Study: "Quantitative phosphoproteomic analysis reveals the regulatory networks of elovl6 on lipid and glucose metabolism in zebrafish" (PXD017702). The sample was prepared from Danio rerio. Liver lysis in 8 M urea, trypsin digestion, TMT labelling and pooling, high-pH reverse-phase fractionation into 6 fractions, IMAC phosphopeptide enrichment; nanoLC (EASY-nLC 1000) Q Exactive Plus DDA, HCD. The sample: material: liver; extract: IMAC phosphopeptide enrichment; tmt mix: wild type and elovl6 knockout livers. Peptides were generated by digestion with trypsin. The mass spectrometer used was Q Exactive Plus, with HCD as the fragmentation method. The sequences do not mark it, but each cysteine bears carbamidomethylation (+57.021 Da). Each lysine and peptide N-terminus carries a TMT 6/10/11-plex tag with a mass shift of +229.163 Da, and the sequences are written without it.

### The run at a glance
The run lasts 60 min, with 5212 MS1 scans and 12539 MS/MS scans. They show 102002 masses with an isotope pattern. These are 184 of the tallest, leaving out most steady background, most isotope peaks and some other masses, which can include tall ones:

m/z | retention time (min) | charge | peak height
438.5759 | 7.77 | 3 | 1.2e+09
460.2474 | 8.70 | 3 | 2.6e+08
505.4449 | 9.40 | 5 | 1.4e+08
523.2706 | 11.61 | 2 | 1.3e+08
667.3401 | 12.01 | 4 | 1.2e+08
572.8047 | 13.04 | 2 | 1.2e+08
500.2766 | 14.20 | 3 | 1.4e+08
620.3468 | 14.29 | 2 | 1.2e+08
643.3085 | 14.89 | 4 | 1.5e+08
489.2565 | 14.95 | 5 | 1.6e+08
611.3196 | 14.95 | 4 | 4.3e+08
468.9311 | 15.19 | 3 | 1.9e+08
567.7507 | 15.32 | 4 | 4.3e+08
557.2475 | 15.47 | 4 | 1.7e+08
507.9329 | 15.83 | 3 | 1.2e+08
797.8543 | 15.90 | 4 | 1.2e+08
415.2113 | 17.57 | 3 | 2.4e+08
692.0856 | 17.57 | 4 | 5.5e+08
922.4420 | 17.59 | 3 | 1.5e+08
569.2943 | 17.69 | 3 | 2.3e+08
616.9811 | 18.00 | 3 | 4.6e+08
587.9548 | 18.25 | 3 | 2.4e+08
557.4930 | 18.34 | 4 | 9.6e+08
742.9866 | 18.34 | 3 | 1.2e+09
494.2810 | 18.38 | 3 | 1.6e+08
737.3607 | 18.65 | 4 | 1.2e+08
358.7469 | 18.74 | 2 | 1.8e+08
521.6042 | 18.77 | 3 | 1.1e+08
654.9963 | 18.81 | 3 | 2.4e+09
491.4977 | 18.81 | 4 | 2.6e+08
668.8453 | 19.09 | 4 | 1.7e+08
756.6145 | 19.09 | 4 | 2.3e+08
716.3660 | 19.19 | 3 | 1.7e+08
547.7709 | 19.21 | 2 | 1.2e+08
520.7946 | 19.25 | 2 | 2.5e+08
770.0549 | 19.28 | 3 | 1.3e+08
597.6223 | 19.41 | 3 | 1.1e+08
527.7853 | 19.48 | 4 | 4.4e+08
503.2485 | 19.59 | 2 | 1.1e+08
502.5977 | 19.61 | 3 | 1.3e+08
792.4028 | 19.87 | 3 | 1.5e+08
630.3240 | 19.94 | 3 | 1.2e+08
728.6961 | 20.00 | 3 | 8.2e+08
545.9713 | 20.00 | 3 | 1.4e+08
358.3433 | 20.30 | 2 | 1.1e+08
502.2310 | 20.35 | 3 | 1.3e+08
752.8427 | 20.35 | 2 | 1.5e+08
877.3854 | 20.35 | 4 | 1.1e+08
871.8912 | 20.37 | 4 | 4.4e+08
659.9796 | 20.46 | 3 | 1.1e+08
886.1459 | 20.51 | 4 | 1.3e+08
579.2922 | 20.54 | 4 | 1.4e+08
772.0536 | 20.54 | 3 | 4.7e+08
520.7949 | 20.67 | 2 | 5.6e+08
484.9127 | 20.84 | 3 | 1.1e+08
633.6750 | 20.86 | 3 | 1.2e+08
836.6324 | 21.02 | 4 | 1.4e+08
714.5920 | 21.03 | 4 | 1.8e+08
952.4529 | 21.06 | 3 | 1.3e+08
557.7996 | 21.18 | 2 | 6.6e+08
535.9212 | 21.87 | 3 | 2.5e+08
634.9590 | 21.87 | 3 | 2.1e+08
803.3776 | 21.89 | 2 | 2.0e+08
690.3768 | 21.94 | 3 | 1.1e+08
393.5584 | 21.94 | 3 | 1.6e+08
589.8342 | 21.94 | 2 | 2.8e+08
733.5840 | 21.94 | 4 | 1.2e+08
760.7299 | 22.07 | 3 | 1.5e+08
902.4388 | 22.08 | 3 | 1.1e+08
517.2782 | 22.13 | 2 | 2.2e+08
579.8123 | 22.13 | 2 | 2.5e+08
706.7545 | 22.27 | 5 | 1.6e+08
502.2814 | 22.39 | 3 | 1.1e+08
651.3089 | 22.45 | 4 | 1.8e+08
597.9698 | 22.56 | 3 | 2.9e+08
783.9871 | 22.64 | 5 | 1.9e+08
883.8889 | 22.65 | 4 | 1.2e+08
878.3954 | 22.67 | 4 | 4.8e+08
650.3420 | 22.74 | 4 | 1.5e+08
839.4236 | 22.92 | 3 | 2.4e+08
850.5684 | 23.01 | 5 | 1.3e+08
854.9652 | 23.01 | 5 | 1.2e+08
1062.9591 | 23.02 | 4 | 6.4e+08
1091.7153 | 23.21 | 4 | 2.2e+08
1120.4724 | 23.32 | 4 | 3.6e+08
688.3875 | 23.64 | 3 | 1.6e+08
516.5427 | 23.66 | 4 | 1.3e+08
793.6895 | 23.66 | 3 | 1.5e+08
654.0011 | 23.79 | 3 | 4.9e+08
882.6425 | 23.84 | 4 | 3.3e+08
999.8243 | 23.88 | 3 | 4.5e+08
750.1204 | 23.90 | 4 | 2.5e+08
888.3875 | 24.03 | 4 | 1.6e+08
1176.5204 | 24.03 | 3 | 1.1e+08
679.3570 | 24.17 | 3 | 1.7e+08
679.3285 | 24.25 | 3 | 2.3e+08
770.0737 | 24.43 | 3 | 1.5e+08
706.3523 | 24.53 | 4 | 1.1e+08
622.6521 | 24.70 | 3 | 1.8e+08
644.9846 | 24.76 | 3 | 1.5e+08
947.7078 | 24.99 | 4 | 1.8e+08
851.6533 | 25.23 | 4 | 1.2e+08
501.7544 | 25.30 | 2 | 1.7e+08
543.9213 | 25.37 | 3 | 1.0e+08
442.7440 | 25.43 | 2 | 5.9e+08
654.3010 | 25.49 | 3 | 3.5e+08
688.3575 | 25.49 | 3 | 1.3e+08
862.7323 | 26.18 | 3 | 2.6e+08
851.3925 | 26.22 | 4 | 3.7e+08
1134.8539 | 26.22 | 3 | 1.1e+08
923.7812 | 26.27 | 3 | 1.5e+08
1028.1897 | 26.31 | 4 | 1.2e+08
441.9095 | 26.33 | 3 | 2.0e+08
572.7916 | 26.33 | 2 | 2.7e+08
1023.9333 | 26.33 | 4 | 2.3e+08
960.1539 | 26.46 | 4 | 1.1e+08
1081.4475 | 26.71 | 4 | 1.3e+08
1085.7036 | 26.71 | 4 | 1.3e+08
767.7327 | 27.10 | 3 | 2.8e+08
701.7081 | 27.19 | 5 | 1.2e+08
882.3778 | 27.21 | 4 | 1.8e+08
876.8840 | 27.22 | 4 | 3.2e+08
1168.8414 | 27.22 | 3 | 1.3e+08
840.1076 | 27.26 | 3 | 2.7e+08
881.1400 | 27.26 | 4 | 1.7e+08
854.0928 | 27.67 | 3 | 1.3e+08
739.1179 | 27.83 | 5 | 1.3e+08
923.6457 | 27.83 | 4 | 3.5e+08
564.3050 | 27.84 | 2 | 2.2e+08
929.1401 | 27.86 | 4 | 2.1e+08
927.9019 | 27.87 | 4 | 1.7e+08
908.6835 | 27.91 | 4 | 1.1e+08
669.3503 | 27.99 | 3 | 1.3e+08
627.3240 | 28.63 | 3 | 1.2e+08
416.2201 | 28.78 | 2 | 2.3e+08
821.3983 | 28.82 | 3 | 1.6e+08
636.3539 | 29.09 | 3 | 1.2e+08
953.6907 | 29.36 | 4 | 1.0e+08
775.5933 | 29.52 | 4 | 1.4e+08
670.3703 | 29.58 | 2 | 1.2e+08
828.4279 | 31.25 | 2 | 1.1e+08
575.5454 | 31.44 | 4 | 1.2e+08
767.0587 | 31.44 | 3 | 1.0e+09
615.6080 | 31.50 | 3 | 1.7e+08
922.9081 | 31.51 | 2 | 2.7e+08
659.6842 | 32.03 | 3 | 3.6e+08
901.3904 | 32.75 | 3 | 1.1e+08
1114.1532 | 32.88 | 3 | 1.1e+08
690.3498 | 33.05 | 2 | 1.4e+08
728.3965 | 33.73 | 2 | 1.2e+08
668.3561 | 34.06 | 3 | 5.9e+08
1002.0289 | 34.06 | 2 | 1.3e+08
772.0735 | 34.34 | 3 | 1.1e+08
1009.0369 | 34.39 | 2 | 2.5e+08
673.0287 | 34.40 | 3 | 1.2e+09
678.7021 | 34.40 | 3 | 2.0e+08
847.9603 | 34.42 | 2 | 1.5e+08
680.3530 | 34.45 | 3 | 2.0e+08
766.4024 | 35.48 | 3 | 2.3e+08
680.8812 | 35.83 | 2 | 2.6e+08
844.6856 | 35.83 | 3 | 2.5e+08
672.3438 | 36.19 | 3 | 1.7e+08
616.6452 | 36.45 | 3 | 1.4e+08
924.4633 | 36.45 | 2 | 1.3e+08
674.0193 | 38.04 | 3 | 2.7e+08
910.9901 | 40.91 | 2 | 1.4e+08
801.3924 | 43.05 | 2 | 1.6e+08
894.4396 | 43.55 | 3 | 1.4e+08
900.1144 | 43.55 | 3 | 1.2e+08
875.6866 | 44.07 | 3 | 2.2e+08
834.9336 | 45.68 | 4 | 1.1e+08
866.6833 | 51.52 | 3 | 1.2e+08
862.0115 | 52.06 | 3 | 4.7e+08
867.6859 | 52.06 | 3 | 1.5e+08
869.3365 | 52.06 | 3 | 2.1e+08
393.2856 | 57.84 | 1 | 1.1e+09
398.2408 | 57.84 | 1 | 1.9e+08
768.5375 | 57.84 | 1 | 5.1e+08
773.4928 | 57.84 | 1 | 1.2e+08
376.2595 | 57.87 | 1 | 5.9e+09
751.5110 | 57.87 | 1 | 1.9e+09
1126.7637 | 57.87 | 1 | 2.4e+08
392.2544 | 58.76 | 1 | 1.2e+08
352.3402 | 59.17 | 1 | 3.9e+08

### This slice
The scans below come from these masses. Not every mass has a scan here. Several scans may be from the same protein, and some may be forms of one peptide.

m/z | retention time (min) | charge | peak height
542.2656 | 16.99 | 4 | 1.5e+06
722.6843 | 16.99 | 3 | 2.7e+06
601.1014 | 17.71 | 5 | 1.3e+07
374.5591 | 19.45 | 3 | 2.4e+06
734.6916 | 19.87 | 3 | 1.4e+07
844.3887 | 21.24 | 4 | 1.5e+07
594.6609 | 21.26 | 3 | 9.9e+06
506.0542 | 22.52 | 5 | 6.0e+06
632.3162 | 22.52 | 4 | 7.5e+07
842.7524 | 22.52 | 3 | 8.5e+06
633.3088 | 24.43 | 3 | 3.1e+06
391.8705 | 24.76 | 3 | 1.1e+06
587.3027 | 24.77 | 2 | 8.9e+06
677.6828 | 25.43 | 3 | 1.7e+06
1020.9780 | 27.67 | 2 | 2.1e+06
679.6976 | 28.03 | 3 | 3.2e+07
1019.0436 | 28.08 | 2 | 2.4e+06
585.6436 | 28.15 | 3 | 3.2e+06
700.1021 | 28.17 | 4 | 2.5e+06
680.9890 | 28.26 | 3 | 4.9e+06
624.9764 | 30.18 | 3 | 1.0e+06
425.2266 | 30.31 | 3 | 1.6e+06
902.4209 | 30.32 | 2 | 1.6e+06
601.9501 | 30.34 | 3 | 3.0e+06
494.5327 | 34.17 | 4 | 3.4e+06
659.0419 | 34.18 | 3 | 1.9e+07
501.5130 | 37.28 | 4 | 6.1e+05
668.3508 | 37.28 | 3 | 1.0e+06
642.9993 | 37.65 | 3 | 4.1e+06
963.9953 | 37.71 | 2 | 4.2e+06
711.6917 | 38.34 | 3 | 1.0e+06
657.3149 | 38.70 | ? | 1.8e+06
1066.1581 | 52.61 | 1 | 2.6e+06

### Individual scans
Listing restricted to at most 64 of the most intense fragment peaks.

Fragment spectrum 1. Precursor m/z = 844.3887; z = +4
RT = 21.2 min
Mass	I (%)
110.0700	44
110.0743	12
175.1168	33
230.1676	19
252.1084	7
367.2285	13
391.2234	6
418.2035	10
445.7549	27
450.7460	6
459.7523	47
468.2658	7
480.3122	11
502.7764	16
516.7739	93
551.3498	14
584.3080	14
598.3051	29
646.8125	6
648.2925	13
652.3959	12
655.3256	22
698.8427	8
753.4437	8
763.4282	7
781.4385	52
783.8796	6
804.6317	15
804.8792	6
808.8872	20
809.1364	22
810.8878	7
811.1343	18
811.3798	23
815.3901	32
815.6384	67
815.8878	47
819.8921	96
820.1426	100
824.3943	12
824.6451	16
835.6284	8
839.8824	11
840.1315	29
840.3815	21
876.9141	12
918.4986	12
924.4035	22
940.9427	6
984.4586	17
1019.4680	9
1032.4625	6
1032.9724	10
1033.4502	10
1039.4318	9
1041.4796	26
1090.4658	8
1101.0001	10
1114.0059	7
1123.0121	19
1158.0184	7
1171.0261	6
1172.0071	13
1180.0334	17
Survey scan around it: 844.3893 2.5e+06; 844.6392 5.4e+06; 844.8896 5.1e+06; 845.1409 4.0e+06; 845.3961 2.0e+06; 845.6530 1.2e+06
Peptide call: HLATEHNYNSQGEKTS(ph)DFETEQDR
ID confidence: 75%
Also possible: HLATEHNYNSQGEKT(ph)SDFETEQDR [25%]
Fragment assignments, taking the likeliest candidate:
ion	m/z
H immonium	110.0700
y1+	175.1168
whole tag	230.1676
int HN	252.1084
b1+	367.2285
b5++	391.2234
y3+	418.2035
b6-H2O++	450.7460
b6++	459.7523
b2+	480.3122
b7++	516.7739
b3+	551.3498
b8++	598.3051
b9-NH3++	646.8125
y5+	648.2925
b4+	652.3959
b9++	655.3256
b10++	698.8427
a5+	753.4437
b5-H2O+	763.4282
b5+	781.4385
y11-H3PO4++	783.8796
p-H3PO4++++	819.8921
p-H3PO4++++ 13C	820.1426
p-H2O++++	839.8824
p-NH3++++	840.1315
p-NH3++++ 13C	840.3815
y13-H3PO4++	876.9141
b6+	918.4986
y7+	924.4035
y14-H3PO4++	940.9427
y15-H3PO4++	984.4586
y15++	1033.4502
y8+	1039.4318
y16-H3PO4++	1041.4796
y16++	1090.4658
y17-H3PO4++	1123.0121
y17++	1172.0071
y18-H3PO4++	1180.0334

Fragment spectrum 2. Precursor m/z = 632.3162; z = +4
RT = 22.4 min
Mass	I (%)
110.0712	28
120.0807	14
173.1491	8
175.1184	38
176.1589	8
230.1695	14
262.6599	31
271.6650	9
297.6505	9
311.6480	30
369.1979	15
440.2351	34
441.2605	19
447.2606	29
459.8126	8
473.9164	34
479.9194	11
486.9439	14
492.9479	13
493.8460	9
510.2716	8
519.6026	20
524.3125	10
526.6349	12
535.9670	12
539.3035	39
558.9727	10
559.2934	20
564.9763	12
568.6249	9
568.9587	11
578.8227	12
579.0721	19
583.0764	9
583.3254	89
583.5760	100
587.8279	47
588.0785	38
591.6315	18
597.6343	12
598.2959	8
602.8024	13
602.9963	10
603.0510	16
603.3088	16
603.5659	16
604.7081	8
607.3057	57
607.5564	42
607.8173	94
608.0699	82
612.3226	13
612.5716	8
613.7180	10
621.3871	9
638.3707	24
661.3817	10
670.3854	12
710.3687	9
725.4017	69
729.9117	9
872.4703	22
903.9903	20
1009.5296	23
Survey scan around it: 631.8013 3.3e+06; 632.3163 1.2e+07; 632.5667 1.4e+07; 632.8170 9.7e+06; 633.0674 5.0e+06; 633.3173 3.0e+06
Peptide call: S(ph)RS(ph)PVKEDHFSVVAGHR
ID confidence: 99%
Fragment assignments:
ion	m/z
H immonium	110.0712
F immonium	120.0807
y1+	175.1184
whole tag	230.1695
b3-H3PO4++	311.6480
y3+	369.1979
y4+	440.2351
y5+	539.3035
y14+++	602.9963
p-H3PO4++++	607.8173
p-H3PO4++++ 13C	608.0699
y6+	638.3707
b8-H3PO4++	710.3687
y7+	725.4017
y8+	872.4703
y14++	903.9903
y9+	1009.5296

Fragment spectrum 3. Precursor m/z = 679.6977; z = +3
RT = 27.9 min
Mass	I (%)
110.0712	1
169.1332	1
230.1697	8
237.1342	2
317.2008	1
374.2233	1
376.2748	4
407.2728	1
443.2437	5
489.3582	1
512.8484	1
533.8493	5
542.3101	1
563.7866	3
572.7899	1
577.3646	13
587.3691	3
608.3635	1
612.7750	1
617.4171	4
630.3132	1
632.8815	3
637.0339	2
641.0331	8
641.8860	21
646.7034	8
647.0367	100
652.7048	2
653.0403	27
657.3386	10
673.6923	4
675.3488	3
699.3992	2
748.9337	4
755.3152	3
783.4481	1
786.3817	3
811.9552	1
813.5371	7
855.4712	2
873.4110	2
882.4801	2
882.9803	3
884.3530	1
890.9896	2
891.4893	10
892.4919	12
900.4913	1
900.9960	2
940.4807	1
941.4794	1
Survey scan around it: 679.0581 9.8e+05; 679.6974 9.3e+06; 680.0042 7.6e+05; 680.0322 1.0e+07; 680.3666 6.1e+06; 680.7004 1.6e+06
Peptide call: SGS(ph)VDESPRPVGALK
ID confidence: 99%
Fragment assignments:
ion	m/z
whole tag	230.1697
b1+	317.2008
b2+	374.2233
y1+	376.2748
y6++	407.2728
b3-H3PO4+	443.2437
y2+	489.3582
y8++	533.8493
b4-H3PO4+	542.3101
b9-H3PO4++	563.7866
y9++	577.3646
b9++	612.7750
y4+	617.4171
y10-H2O++	632.8815
y10++	641.8860
p-H3PO4+++	647.0367
b5-H3PO4+	657.3386
p-H2O+++	673.6923
y11++	699.3992
y12++	748.9337
b5+	755.3152
y13-H3PO4++	783.4481
b6-H3PO4+	786.3817
y14-H3PO4++	811.9552
y6+	813.5371
b7-H3PO4+	873.4110
b6+	884.3530

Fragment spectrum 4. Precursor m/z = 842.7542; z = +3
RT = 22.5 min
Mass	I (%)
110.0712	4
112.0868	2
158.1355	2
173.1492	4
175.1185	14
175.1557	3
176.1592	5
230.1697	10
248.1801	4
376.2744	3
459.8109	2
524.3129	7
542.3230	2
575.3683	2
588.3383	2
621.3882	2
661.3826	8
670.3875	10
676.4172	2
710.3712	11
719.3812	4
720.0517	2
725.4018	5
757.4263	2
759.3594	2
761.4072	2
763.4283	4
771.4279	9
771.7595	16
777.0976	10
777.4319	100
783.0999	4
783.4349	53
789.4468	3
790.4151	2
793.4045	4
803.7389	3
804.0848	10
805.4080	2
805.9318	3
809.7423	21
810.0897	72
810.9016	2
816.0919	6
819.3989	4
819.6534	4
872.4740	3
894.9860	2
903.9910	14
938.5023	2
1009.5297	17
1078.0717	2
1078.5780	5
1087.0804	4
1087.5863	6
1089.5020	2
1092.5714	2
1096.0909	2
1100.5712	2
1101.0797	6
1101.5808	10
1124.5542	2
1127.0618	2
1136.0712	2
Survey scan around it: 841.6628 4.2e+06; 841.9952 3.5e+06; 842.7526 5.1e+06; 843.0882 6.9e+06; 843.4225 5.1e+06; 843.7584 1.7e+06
The same neutral mass as scan 2, at another charge and at about the same time. Shared peaks include that scan's y1+, y7+, y8+, y9+ and y14++.
Peptide call: S(ph)RS(ph)PVKEDHFSVVAGHR
ID confidence: 99%
Fragment assignments:
ion	m/z
H immonium	110.0712
R-NH3 immonium	112.0868
y1+	175.1185
whole tag	230.1697
b6-H3PO4++	588.3383
b8-H3PO4++	710.3712
y7+	725.4018
b8++	759.3594
y12++	805.9318
p-H3PO4+++	810.0897
y8+	872.4740
y14-H2O++	894.9860
y14++	903.9910
y15-H3PO4++	938.5023
y9+	1009.5297
y10+	1124.5542

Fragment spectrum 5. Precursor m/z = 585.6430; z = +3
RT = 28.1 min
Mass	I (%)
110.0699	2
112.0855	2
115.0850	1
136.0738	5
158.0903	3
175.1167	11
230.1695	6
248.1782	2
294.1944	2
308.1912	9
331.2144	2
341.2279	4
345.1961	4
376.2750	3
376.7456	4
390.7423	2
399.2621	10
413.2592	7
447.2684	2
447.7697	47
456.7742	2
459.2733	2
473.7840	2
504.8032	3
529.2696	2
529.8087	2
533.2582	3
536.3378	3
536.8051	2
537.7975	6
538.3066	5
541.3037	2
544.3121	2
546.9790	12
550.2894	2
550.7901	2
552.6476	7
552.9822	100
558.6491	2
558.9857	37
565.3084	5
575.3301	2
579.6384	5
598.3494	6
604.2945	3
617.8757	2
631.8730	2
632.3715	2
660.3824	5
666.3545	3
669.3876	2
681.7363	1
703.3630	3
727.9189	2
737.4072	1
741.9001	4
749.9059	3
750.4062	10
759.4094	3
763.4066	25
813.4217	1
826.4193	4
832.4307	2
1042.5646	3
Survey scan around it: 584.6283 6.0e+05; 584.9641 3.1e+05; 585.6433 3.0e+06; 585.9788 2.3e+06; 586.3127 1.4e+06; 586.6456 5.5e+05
Peptide call: TQRPLS(ph)PTGLGYR
ID confidence: 99%
Fragment assignments:
ion	m/z
R-NH3 immonium	112.0855
Y immonium	136.0738
y1-NH3+	158.0903
y1+	175.1167
whole tag	230.1695
b3++	308.1912
b1+	331.2144
b5++	413.2592
b6-H3PO4++	447.7697
b2+	459.2733
p-H3PO4+++	552.9822
y5+	565.3084
b9-H3PO4++	575.3301
p-H2O+++	579.6384
b3-NH3+	598.3494
b10-H3PO4++	631.8730
b10-H3PO4++ 13C	632.3715
b11-H3PO4++	660.3824
y6+	666.3545
y7+	763.4066
y8-H3PO4+	832.4307
y10-H3PO4+	1042.5646

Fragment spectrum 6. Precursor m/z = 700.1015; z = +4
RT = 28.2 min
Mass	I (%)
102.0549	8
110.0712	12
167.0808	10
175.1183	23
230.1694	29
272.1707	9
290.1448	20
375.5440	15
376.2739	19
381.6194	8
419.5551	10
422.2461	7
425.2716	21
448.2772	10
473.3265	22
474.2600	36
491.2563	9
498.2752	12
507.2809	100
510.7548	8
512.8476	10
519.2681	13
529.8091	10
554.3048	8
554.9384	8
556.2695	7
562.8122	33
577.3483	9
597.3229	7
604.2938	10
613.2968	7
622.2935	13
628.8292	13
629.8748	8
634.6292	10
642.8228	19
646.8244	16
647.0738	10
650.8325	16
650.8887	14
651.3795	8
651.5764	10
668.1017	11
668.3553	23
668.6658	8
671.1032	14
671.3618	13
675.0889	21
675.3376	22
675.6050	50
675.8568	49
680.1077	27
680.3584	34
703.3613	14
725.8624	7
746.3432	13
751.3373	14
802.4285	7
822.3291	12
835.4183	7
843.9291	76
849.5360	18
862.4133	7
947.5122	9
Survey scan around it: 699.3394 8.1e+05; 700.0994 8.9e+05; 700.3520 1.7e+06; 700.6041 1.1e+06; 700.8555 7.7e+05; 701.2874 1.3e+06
Peptide call: LQTDRST(ph)PPRQSVSAIEMTSQR
ID confidence: 70%
Also possible: LQTDRS(ph)TPPRQSVSAIEMTSQR [15%]
Fragment assignments, taking the likeliest candidate:
ion	m/z
E immonium	102.0549
y1+	175.1183
whole tag	230.1694
b5++	422.2461
y4+	491.2563
b7-H3PO4++	507.2809
b7++	556.2695
y5+	622.2935
p-H3PO4++++	675.6050
p-H3PO4++++ 13C	675.8568
y6+	751.3373
y15-NH3++	835.4183
y15++	843.9291

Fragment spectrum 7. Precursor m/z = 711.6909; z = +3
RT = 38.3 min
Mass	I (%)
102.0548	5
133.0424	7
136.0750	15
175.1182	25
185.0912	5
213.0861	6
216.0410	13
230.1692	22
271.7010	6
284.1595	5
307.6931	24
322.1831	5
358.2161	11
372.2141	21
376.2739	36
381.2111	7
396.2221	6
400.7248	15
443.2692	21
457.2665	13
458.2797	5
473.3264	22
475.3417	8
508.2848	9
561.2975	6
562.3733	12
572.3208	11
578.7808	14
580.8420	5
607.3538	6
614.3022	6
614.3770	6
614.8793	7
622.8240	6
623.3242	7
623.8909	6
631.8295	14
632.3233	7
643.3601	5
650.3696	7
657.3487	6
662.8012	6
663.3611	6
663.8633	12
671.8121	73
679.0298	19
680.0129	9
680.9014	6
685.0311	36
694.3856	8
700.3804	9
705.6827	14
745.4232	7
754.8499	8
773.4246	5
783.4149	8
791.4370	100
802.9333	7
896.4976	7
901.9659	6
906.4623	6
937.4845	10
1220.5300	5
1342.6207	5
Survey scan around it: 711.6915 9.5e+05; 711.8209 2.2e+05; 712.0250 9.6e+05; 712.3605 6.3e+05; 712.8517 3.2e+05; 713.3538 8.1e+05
Peptide call: IRDEGIY(ph)ADPSVYGLR
ID confidence: 99%
Fragment assignments:
ion	m/z
E immonium	102.0548
Y immonium	136.0750
y1+	175.1182
int PS	185.0912
int DP	213.0861
Y(ph) immonium	216.0410
whole tag	230.1692
int PSV	284.1595
b3++	307.6931
b4++	372.2141
y7++	396.2221
b5++	400.7248
b6++	457.2665
y4+	508.2848
b7++	578.7808
y5+	607.3538
b8++	614.3022
b3+	614.3770
b9-H2O++	662.8012
b9++	671.8121
p-H3PO4+++	679.0298
y6+	694.3856
p-H2O+++	705.6827
b11-H2O++	754.8499
y7-H2O+	773.4246
b5-NH3+	783.4149
y7+	791.4370
b6-NH3+	896.4976
y8+	906.4623
y10+	1220.5300
b9+	1342.6207

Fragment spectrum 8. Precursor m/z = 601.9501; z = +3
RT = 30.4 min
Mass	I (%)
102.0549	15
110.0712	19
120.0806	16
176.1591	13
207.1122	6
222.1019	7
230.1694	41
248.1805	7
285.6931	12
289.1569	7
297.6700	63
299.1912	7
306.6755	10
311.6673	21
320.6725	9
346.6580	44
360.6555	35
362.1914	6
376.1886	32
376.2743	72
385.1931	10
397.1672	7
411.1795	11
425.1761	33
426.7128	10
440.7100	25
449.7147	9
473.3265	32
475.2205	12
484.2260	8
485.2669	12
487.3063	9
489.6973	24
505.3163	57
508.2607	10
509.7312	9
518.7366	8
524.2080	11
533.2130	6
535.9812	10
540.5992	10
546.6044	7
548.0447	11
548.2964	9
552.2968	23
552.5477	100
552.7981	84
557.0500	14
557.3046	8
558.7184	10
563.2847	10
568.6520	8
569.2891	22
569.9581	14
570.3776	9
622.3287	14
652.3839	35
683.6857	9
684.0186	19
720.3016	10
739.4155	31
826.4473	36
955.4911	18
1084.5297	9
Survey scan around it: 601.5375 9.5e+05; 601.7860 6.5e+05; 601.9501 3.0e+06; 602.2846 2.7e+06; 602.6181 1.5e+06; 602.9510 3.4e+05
Peptide call: S(ph)WHEESSFEK
ID confidence: 99%
Fragment assignments:
ion	m/z
E immonium	102.0549
H immonium	110.0712
F immonium	120.0806
whole tag	230.1694
b3-H3PO4++	311.6673
b3++	360.6555
b4-H3PO4++	376.1886
y1+	376.2743
b1+	397.1672
b4++	425.1761
b5-H3PO4++	440.7100
b6-H3PO4++	484.2260
b2-H3PO4+	485.2669
y2-H2O+	487.3063
b5++	489.6973
y2+	505.3163
b6-H2O++	524.2080
b6++	533.2130
p-H3PO4+++	569.2891
b3-H3PO4+	622.3287
y3+	652.3839
b3+	720.3016
y4+	739.4155
y5+	826.4473
y6+	955.4911
y7+	1084.5297

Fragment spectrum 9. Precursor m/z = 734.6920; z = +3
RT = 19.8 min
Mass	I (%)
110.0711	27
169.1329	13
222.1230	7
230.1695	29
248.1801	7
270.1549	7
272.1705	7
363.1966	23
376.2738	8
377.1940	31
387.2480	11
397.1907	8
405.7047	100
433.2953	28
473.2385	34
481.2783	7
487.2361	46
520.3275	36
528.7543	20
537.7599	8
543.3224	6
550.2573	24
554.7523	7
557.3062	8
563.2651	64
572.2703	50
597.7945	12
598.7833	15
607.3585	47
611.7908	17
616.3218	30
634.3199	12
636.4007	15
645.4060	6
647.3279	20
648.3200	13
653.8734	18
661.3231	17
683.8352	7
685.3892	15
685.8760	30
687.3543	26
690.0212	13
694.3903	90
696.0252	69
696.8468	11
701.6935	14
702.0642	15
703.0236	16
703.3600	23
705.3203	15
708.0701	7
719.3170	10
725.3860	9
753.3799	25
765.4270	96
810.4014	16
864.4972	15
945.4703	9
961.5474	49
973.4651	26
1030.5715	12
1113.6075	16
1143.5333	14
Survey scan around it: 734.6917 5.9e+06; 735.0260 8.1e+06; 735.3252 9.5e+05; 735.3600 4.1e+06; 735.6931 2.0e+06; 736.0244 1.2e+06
Peptide call: TGNNHGYTS(ph)PVASSSGK
ID confidence: 95%
Fragment assignments:
ion	m/z
H immonium	110.0711
whole tag	230.1695
y1+	376.2738
b5++	377.1940
b6-NH3++	397.1907
b6++	405.7047
y2+	433.2953
y8++	481.2783
b7++	487.2361
y3+	520.3275
b8-H2O++	528.7543
b8++	537.7599
b9-H3PO4++	572.2703
y4+	607.3585
b4+	616.3218
y5+	694.3903
b11++	719.3170
a5+	725.3860
b5+	753.3799
y6+	765.4270
b6+	810.4014
y7+	864.4972
a7+	945.4703
y8+	961.5474
b7+	973.4651
y9-H3PO4+	1030.5715
b9-H3PO4+	1143.5333

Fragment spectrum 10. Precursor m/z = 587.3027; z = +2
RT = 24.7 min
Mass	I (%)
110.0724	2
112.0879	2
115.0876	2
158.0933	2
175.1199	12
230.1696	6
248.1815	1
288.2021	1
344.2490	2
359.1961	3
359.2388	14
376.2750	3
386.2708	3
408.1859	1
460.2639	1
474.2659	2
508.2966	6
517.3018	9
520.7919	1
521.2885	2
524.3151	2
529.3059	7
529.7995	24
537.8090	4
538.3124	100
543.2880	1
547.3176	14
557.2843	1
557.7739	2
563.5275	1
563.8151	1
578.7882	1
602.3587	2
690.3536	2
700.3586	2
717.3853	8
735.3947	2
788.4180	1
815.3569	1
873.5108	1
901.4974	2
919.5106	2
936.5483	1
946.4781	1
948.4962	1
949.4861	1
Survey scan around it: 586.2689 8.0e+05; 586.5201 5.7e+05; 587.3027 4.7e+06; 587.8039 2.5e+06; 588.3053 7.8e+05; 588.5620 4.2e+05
Peptide call: RFS(ph)DALR
ID confidence: 99%
Fragment assignments:
ion	m/z
R-NH3 immonium	112.0879
y1-NH3+	158.0933
y1+	175.1199
whole tag	230.1696
y2+	288.2021
b4-H3PO4++	359.1961
y3+	359.2388
b1+	386.2708
b4++	408.1859
y4+	474.2659
p-H3PO4++	538.3124
y5-H3PO4+	543.2880
p-NH3++	578.7882
b3-H3PO4+	602.3587
y6-H3PO4+	690.3536
b4-H3PO4+	717.3853
b5-H3PO4+	788.4180
b4+	815.3569

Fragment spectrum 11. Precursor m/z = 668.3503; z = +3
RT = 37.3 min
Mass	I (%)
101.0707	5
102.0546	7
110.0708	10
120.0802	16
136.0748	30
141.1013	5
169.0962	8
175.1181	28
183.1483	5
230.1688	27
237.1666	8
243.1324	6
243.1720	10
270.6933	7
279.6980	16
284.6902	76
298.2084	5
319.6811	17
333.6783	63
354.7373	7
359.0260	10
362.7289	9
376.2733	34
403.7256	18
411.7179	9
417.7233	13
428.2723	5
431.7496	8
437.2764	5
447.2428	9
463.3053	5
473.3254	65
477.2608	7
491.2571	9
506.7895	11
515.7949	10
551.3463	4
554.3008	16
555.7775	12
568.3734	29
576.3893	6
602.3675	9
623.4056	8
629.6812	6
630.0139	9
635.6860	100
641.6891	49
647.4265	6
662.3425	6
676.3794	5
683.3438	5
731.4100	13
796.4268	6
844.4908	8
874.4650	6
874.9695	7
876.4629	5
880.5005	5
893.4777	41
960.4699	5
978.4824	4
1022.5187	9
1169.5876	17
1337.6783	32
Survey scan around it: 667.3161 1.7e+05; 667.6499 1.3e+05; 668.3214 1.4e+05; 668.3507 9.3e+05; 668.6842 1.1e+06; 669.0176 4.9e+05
Peptide call: VRT(ph)PAFEPLEHLER
ID confidence: 99%
Fragment assignments:
ion	m/z
E immonium	102.0546
H immonium	110.0708
F immonium	120.0802
int PA-CO	141.1013
int PA	169.0962
y1+	175.1181
whole tag	230.1688
int LE	243.1324
b2++	243.1720
b3-H3PO4++	284.6902
b3++	333.6783
b5++	417.7233
y7++	447.2428
b6++	491.2571
b7-H3PO4++	506.7895
y4+	554.3008
b7++	555.7775
b3-H3PO4+	568.3734
p-H3PO4+++	635.6860
p-H2O+++	662.3425
b10-H3PO4++	676.3794
y5+	683.3438
y6+	796.4268
y7+	893.4777
y8+	1022.5187
y9+	1169.5876
y11+	1337.6783

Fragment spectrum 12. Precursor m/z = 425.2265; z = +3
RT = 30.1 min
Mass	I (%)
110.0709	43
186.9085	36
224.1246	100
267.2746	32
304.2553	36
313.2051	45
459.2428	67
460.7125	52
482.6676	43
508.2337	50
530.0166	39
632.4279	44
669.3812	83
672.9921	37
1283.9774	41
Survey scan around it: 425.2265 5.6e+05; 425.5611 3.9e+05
Peptide call: T(ph)PPPLHFR
ID confidence: 35%
Fragment assignments:
ion	m/z
H immonium	110.0709
y3+	459.2428
b2+	508.2337
y5+	669.3812

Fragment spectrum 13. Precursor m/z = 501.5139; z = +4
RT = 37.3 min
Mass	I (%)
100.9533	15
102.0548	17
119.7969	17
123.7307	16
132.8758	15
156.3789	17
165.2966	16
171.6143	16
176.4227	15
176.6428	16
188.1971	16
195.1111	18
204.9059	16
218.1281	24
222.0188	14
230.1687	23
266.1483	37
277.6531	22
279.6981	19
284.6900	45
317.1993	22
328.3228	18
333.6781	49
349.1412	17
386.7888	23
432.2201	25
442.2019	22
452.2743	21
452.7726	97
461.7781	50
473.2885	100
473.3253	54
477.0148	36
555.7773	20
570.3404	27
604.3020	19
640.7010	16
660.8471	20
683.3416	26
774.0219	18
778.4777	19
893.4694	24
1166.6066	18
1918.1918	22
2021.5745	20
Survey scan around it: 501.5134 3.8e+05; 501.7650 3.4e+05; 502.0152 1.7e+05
The same neutral mass as scan 11, at another charge and at about the same time. Recurring here: that scan's b3++, b7++, y5+ and y7+.
Peptide call: VRT(ph)PAFEPLEHLER
ID confidence: 90%
Fragment assignments:
ion	m/z
E immonium	102.0548
whole tag	230.1687
y6+++	266.1483
y4++	277.6531
b3-H3PO4++	284.6900
b3++	333.6781
p-H3PO4++++	477.0148
b7++	555.7773
b8++	604.3020
b9++	660.8471
y5+	683.3416
y7+	893.4694

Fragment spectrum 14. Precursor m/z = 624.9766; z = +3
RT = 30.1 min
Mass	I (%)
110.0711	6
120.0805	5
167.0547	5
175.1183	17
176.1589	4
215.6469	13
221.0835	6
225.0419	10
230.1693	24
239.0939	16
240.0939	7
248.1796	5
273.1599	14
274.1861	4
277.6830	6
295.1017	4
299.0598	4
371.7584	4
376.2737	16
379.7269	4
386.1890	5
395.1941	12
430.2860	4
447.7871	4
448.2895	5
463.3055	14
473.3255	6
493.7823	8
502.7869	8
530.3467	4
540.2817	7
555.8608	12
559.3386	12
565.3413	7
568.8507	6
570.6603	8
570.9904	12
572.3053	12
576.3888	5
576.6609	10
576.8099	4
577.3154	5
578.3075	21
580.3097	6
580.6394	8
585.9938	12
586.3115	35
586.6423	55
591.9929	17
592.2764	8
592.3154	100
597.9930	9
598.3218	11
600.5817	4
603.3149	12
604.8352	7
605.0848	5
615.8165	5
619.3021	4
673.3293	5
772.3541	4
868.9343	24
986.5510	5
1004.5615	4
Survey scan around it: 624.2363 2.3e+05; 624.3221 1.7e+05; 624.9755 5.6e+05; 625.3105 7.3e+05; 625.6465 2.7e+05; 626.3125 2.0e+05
Peptide call: RVS(ph)FGLDEDDRVR
ID confidence: 99%
Fragment assignments:
ion	m/z
F immonium	120.0805
y1+	175.1183
y3++	215.6469
whole tag	230.1693
y4++	273.1599
y2+	274.1861
b3-H3PO4++	277.6830
b5-H3PO4++	379.7269
y6-H2O++	386.1890
y6++	395.1941
y3+	430.2860
b7-H3PO4++	493.7823
p-H3PO4+++	592.3154
b9-H3PO4++	615.8165
p-NH3+++	619.3021
b10-H3PO4++	673.3293
y6-NH3+	772.3541
b7-H3PO4+	986.5510

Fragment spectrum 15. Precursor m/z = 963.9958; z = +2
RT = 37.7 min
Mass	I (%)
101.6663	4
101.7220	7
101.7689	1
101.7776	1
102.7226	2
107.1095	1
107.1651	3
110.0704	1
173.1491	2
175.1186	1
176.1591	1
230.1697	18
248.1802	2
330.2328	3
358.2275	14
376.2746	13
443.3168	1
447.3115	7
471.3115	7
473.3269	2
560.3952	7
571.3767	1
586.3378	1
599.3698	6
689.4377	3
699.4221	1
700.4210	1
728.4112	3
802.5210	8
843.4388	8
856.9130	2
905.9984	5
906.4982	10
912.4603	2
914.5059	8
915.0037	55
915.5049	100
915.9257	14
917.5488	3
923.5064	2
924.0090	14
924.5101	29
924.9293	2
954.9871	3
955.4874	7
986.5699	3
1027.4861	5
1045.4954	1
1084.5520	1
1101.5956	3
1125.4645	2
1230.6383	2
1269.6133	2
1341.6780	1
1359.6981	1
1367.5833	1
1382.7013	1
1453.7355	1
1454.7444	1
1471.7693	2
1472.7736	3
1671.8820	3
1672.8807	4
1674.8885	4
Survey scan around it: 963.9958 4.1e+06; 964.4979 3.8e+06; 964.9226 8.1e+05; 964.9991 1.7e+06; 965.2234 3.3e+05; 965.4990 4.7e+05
Peptide call: QLQEDS(ph)DLELAK
ID confidence: 99%
Fragment assignments:
ion	m/z
whole tag	230.1697
a1+	330.2328
b1+	358.2275
y1+	376.2746
a2+	443.3168
y2+	447.3115
b2+	471.3115
y3+	560.3952
a3+	571.3767
b3+	599.3698
y4+	689.4377
a4+	700.4210
b4+	728.4112
y5+	802.5210
b5+	843.4388
b6-H3PO4+	912.4603
p-H3PO4++	915.0037
p-H3PO4++ 13C	915.5049
y6+	917.5488
p-H2O++	954.9871
p-NH3++	955.4874
y7-H3PO4+	986.5699
b7-H3PO4+	1027.4861
y7+	1084.5520
y8-H3PO4+	1101.5956
b7+	1125.4645
y9-H3PO4+	1230.6383
b9-H3PO4+	1269.6133
b9+	1367.5833
b10-H3PO4+	1382.7013
b11-H3PO4+	1453.7355
b11-H3PO4+ 13C	1454.7444
y11-H3PO4+	1471.7693
y11-H3PO4+ 13C	1472.7736

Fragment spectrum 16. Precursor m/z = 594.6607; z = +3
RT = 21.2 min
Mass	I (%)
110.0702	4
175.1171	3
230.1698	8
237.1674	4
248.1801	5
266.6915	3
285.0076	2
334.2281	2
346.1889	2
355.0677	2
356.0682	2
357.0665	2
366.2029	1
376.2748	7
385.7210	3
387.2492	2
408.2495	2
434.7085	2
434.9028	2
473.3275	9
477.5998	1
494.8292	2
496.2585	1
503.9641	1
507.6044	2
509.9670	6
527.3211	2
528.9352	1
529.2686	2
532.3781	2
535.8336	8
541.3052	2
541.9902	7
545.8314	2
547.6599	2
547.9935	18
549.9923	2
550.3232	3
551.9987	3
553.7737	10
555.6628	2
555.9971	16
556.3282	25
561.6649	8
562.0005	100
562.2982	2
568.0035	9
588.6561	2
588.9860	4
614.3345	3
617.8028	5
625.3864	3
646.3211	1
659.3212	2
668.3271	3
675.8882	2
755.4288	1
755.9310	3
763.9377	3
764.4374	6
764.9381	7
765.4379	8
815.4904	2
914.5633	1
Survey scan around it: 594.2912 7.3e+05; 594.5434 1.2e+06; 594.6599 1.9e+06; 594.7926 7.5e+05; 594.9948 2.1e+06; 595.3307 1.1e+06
Peptide call: S(ph)SLDRVPGEKR
ID confidence: 60%
Also possible: SS(ph)LDRVPGEKR [40%]
Fragment assignments, taking the likeliest candidate:
ion	m/z
y1+	175.1171
whole tag	230.1698
y2++	266.6915
b5-H3PO4++	385.7210
y5++	408.2495
b5++	434.7085
y7-NH3++	527.3211
y2+	532.3781
y7++	535.8336
p-H3PO4+++	562.0005
p-H2O+++	588.6561
p-NH3+++	588.9860
b4-H3PO4+	614.3345
y5+	815.4904
y6+	914.5633

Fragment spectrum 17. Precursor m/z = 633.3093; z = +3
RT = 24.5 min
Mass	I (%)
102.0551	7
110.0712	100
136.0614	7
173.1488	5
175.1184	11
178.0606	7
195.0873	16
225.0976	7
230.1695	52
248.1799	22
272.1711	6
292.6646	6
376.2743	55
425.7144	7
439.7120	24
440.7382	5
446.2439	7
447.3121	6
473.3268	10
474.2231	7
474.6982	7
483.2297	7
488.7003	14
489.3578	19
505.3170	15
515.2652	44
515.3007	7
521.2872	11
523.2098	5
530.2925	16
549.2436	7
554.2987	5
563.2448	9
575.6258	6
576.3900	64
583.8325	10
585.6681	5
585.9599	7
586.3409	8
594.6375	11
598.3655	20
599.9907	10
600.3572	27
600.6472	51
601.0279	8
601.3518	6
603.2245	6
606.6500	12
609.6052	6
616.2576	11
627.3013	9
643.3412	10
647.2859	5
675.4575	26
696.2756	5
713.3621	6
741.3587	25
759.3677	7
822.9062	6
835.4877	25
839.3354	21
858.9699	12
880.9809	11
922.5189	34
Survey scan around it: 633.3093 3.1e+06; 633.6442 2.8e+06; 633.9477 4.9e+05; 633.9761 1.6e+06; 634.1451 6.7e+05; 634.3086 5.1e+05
Peptide call: SES(ph)PEHSCVSLK
ID confidence: 98%
Fragment assignments:
ion	m/z
E immonium	102.0551
H immonium	110.0712
int HS	225.0976
whole tag	230.1695
y1+	376.2743
b6-H3PO4++	439.7120
b2+	446.2439
b7-H3PO4++	483.2297
b6++	488.7003
y2+	489.3578
b3-H3PO4+	515.2652
y7-H2O++	521.2872
b7-H2O++	523.2098
y7++	530.2925
b8-H3PO4++	563.2448
y3+	576.3900
p-H3PO4+++	600.6472
b8-H2O++	603.2245
p-H2O+++	627.3013
y9++	643.3412
y4+	675.4575
b10-H2O++	696.2756
b5-H3PO4+	741.3587
y5+	835.4877
b5+	839.3354
y6+	922.5189

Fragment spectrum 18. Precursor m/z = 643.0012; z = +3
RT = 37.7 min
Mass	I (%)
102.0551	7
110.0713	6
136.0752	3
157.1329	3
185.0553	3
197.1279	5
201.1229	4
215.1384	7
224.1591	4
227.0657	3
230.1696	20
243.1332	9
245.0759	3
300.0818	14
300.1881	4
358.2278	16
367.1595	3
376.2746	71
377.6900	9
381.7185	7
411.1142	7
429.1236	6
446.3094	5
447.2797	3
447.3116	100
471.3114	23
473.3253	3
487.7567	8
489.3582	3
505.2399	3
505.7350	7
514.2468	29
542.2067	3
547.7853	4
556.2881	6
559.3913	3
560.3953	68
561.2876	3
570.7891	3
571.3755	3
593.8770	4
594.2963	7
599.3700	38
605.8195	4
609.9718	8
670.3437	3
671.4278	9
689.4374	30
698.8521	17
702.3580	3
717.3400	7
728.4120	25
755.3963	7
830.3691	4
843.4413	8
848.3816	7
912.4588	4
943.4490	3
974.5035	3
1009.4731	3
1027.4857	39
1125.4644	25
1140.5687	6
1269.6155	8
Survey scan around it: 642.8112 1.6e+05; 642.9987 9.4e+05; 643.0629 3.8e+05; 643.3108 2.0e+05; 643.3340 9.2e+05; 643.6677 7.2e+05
The same neutral mass as scan 15, at another charge and at about the same time. The peaks in common include that scan's b3+, b4+, b5+, b7+, y1+, y2+, y3+ and y4+.
Peptide call: QLQEDS(ph)DLELAK
ID confidence: 99%
Fragment assignments:
ion	m/z
E immonium	102.0551
int LE-CO	215.1384
y2++	224.1591
int ED-H2O	227.0657
whole tag	230.1696
int LE	243.1332
int ED	245.0759
b1+	358.2278
y1+	376.2746
y2+	447.3116
b2+	471.3114
y3+	560.3953
a3+	571.3755
b3+	599.3700
y4-H2O+	671.4278
y4+	689.4374
b4+	728.4120
b5+	843.4413
b6-H3PO4+	912.4588
b7-H3PO4+	1027.4857
b7+	1125.4644
b8-H3PO4+	1140.5687
b9-H3PO4+	1269.6155

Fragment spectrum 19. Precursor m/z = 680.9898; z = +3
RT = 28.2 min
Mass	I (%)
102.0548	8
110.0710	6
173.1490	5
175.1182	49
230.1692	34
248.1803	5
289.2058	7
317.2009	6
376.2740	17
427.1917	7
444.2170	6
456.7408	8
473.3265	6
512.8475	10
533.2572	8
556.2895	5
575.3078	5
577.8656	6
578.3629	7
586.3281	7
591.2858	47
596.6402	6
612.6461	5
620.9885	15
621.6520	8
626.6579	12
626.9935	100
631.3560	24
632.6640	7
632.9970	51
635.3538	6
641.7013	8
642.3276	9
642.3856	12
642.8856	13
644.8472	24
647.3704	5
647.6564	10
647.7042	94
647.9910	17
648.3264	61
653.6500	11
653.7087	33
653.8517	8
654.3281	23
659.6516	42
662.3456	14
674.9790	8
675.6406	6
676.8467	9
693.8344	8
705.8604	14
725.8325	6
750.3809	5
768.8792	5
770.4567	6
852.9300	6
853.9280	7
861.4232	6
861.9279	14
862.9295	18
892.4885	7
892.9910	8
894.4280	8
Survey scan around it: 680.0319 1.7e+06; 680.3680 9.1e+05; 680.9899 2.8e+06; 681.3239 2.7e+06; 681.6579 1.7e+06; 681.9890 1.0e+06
Peptide call: SM(ox)S(ph)SPKYDFPGDR
ID confidence: 70%
Also possible: SM(ox)SS(ph)PKYDFPGDR [20%]; S(ph)M(ox)SSPKYDFPGDR [10%]
Fragment assignments, taking the likeliest candidate:
ion	m/z
y1+	175.1182
whole tag	230.1692
a1+	289.2058
b1+	317.2009
y4-NH3+	427.1917
y4+	444.2170
b3-H3PO4+	533.2572
y5+	591.2858
p-H3PO4+++	648.3264
p-CH4SO+++	659.6516
y9++	662.3456
p-H2O+++	674.9790
b8-H3PO4++	676.8467
y10++	705.8604
b8++	725.8325
b9-H3PO4++	750.3809

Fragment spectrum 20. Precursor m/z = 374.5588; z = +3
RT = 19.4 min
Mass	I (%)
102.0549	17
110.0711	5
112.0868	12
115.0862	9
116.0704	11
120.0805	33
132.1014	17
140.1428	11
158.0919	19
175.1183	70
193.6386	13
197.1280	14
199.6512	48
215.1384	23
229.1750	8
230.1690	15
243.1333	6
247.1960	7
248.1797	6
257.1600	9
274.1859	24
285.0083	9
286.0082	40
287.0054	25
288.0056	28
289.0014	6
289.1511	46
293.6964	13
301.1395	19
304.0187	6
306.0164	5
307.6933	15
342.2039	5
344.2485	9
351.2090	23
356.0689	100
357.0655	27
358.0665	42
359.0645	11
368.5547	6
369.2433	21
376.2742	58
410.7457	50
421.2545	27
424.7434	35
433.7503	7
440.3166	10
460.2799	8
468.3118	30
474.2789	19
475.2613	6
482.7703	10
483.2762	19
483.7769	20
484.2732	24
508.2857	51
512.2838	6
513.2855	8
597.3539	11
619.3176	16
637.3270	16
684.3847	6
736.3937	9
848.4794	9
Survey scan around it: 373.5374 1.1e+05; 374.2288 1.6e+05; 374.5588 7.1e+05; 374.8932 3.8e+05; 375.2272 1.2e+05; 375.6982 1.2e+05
Peptide call: RVESFVR
ID confidence: 99%
Fragment assignments:
ion	m/z
E immonium	102.0549
R-NH3 immonium	112.0868
F immonium	120.0805
y1-NH3+	158.0919
y1+	175.1183
b1++	193.6386
whole tag	230.1690
y2-NH3+	257.1600
y2+	274.1859
b3++	307.6933
b4-H2O++	342.2039
b4++	351.2090
p-H2O+++	368.5547
y3+	421.2545
b5++	424.7434
b2-NH3+	468.3118
b6++	474.2789
y4+	508.2857
b3-NH3+	597.3539
y5-H2O+	619.3176
y5+	637.3270
b4-NH3+	684.3847
y6+	736.3937
b5+	848.4794

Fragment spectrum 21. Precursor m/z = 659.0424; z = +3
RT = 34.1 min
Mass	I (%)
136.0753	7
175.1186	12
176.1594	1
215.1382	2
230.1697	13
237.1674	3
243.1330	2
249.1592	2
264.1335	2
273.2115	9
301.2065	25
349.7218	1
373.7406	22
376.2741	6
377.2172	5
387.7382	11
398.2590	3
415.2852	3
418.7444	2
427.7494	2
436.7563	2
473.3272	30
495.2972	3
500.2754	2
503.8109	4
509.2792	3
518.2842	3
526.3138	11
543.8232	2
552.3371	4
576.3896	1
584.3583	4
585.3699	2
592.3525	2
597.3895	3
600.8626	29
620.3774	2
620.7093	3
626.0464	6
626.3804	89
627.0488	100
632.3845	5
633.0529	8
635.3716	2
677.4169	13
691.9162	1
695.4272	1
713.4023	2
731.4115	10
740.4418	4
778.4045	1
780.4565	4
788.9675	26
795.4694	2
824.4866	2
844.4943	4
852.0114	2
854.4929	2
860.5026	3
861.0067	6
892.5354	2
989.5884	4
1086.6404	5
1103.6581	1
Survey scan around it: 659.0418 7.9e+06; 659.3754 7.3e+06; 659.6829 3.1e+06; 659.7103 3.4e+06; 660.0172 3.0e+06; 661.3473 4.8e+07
Peptide call: APPLS(ph)PPPPARPTVIR
ID confidence: 99%
Fragment assignments:
ion	m/z
y1+	175.1186
whole tag	230.1697
a1+	273.2115
b1+	301.2065
b2+	398.2590
y9-NH3++	495.2972
y9++	503.8109
y10-NH3++	543.8232
y10++	552.3371
y5+	585.3699
y11-NH3++	592.3525
y11++	600.8626
p-H3PO4+++	626.3804
y12-H3PO4++	635.3716
b5-H3PO4+	677.4169
y13-H3PO4++	691.9162
y14-H3PO4++	740.4418
y15-H3PO4++	788.9675
b15-H3PO4++	852.0114
y8-NH3+	892.5354
y9-NH3+	989.5884
y10-NH3+	1086.6404
y10+	1103.6581

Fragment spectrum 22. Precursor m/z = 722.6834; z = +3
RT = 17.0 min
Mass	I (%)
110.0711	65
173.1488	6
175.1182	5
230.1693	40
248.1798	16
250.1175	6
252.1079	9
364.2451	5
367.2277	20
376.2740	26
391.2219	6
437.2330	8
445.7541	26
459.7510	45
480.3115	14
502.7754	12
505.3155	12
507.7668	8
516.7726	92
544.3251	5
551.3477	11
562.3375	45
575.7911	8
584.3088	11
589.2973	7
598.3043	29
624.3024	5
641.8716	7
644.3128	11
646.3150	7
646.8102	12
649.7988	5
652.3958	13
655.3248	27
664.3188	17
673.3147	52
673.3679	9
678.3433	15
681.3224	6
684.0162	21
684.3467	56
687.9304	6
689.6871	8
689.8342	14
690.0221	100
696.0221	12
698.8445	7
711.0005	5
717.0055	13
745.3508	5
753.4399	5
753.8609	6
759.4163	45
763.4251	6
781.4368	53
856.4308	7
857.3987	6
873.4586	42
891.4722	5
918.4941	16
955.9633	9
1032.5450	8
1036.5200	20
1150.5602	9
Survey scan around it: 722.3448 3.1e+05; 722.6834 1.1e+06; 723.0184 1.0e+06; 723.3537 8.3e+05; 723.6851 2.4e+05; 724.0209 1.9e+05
Peptide call: HLATEHNYNS(ph)QGEK
ID confidence: 99%
Fragment assignments:
ion	m/z
H immonium	110.0711
whole tag	230.1693
int HN	252.1079
b1+	367.2277
y1+	376.2740
b5++	391.2219
y6-H3PO4++	437.2330
b6++	459.7510
b2+	480.3115
y2+	505.3155
b7-H2O++	507.7668
b7++	516.7726
y3-H2O+	544.3251
b3+	551.3477
y3+	562.3375
y8-H3PO4++	575.7911
b8-H2O++	589.2973
b8++	598.3043
y9-H3PO4++	644.3128
b9-H2O++	646.3150
b9-NH3++	646.8102
b4+	652.3958
b9++	655.3248
y4-NH3+	673.3679
b10-H3PO4++	689.8342
p-H3PO4+++	690.0221
p-NH3+++	717.0055
a5+	753.4399
b11-H3PO4++	753.8609
y5-H3PO4+	759.4163
b5-H2O+	763.4251
b5+	781.4368
y5+	857.3987
y6-H3PO4+	873.4586
b6+	918.4941
b7+	1032.5450
y7-H3PO4+	1036.5200
y8-H3PO4+	1150.5602

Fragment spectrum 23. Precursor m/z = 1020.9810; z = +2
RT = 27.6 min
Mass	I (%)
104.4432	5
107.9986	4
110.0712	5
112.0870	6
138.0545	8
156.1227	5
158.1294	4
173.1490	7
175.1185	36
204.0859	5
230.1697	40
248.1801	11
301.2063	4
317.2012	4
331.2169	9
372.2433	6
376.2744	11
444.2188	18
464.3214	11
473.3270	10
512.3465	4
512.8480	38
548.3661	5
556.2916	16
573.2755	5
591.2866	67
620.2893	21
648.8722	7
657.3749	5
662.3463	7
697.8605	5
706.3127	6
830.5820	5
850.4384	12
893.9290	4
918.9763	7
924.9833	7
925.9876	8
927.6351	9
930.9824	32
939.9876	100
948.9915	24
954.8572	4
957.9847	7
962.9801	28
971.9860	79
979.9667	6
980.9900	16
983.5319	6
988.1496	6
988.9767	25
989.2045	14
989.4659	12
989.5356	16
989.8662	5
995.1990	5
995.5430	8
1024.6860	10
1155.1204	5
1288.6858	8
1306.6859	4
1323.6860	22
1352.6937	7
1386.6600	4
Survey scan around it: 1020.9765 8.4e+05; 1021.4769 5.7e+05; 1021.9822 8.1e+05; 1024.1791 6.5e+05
Peptide call: SM(ox)SS(ph)PKYDFPGDR
ID confidence: 90%
Also possible: SM(ox)S(ph)SPKYDFPGDR [10%]
Fragment assignments, taking the likeliest candidate:
ion	m/z
R-NH3 immonium	112.0870
y1+	175.1185
whole tag	230.1697
b1+	317.2012
y4+	444.2188
y5-H2O+	573.2755
y5+	591.2866
b4-H3PO4+	620.2893
y9++	662.3463
y6+	706.3127
p-H3PO4++	971.9860
p-CH4SO++	988.9767
y9+	1323.6860
b8-H3PO4+	1352.6937
b8-CH4SO+	1386.6600

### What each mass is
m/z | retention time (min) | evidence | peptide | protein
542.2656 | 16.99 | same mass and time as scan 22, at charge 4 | HLATEHNYNS(ph)QGEK | plekha6
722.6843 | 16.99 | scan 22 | HLATEHNYNS(ph)QGEK | plekha6
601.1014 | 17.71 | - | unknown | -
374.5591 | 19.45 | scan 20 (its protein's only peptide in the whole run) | RVESFVR | nectin4b (rests on one peptide)
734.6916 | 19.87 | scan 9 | TGNNHGYTS(ph)PVASSSGK | rbm15
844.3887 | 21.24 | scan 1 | HLATEHNYNSQGEKTS(ph)DFETEQDR (site uncertain) | plekha6
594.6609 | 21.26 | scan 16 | S(ph)SLDRVPGEKR (site uncertain) | rbm15
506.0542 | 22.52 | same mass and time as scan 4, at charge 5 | S(ph)RS(ph)PVKEDHFSVVAGHR | rbm15
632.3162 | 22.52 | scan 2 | S(ph)RS(ph)PVKEDHFSVVAGHR | rbm15
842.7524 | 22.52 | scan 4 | S(ph)RS(ph)PVKEDHFSVVAGHR | rbm15
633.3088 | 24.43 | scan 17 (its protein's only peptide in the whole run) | SES(ph)PEHSCVSLK | Uncharacterized protein isoform X3 (A0AC58JBP6) (rests on one peptide)
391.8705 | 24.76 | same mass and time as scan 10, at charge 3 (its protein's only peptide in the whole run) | RFS(ph)DALR | lonrf4 (rests on one peptide)
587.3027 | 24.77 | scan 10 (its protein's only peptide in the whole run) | RFS(ph)DALR | lonrf4 (rests on one peptide)
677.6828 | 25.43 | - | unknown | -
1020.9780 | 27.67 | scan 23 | SM(ox)SS(ph)PKYDFPGDR (site uncertain) | plekha6
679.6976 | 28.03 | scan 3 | SGS(ph)VDESPRPVGALK | dusp16
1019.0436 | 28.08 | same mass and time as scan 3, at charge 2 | SGS(ph)VDESPRPVGALK | dusp16
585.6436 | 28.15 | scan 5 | TQRPLS(ph)PTGLGYR | rbm15
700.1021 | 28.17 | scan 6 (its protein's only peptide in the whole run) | LQTDRST(ph)PPRQSVSAIEMTSQR (site uncertain) | clocka (rests on one peptide)
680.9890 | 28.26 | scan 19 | SM(ox)S(ph)SPKYDFPGDR (site uncertain) | plekha6
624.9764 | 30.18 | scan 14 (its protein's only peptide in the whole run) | RVS(ph)FGLDEDDRVR | chchd6a (rests on one peptide)
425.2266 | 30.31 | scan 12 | T(ph)PPPLHFR (only a guess) | rbm15, if the peptide is right
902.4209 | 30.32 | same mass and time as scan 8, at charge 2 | S(ph)WHEESSFEK | dusp16
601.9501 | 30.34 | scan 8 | S(ph)WHEESSFEK | dusp16
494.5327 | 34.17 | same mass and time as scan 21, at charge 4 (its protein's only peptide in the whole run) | APPLS(ph)PPPPARPTVIR | prkab2 (rests on one peptide)
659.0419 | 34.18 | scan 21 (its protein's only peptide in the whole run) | APPLS(ph)PPPPARPTVIR | prkab2 (rests on one peptide)
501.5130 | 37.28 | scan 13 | VRT(ph)PAFEPLEHLER | rbm15
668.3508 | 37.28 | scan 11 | VRT(ph)PAFEPLEHLER | rbm15
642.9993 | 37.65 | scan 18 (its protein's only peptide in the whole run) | QLQEDS(ph)DLELAK | eif3ja (rests on one peptide)
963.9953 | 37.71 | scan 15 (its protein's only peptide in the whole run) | QLQEDS(ph)DLELAK | eif3ja (rests on one peptide)
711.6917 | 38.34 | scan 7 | IRDEGIY(ph)ADPSVYGLR | plekha6
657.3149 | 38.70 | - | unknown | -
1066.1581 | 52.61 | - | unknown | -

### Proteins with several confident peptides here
- Scans 1, 7, 19, 22 and 23: 4 peptides of Pleckstrin homology domain-containing family A member 6 isoform X12 (plekha6, A0AC58GST4). These scans cover residues 539-554, 556-568 and 820-843 of its 1116 residues.
- Scans 2, 4, 5, 9, 11, 13 and 16: 5 peptides of RNA-binding protein 15 (rbm15, F1RCY7). These scans cover residues 78-94, 207-223, 227-239, 524-537 and 621-631 of its 853 residues. Scan 12 may belong here too.
- Scans 3 and 8: 2 peptides of Dual specificity protein phosphatase 16 (dusp16, F1RDV6). These scans cover residues 419-433 and 489-498 of its 539 residues.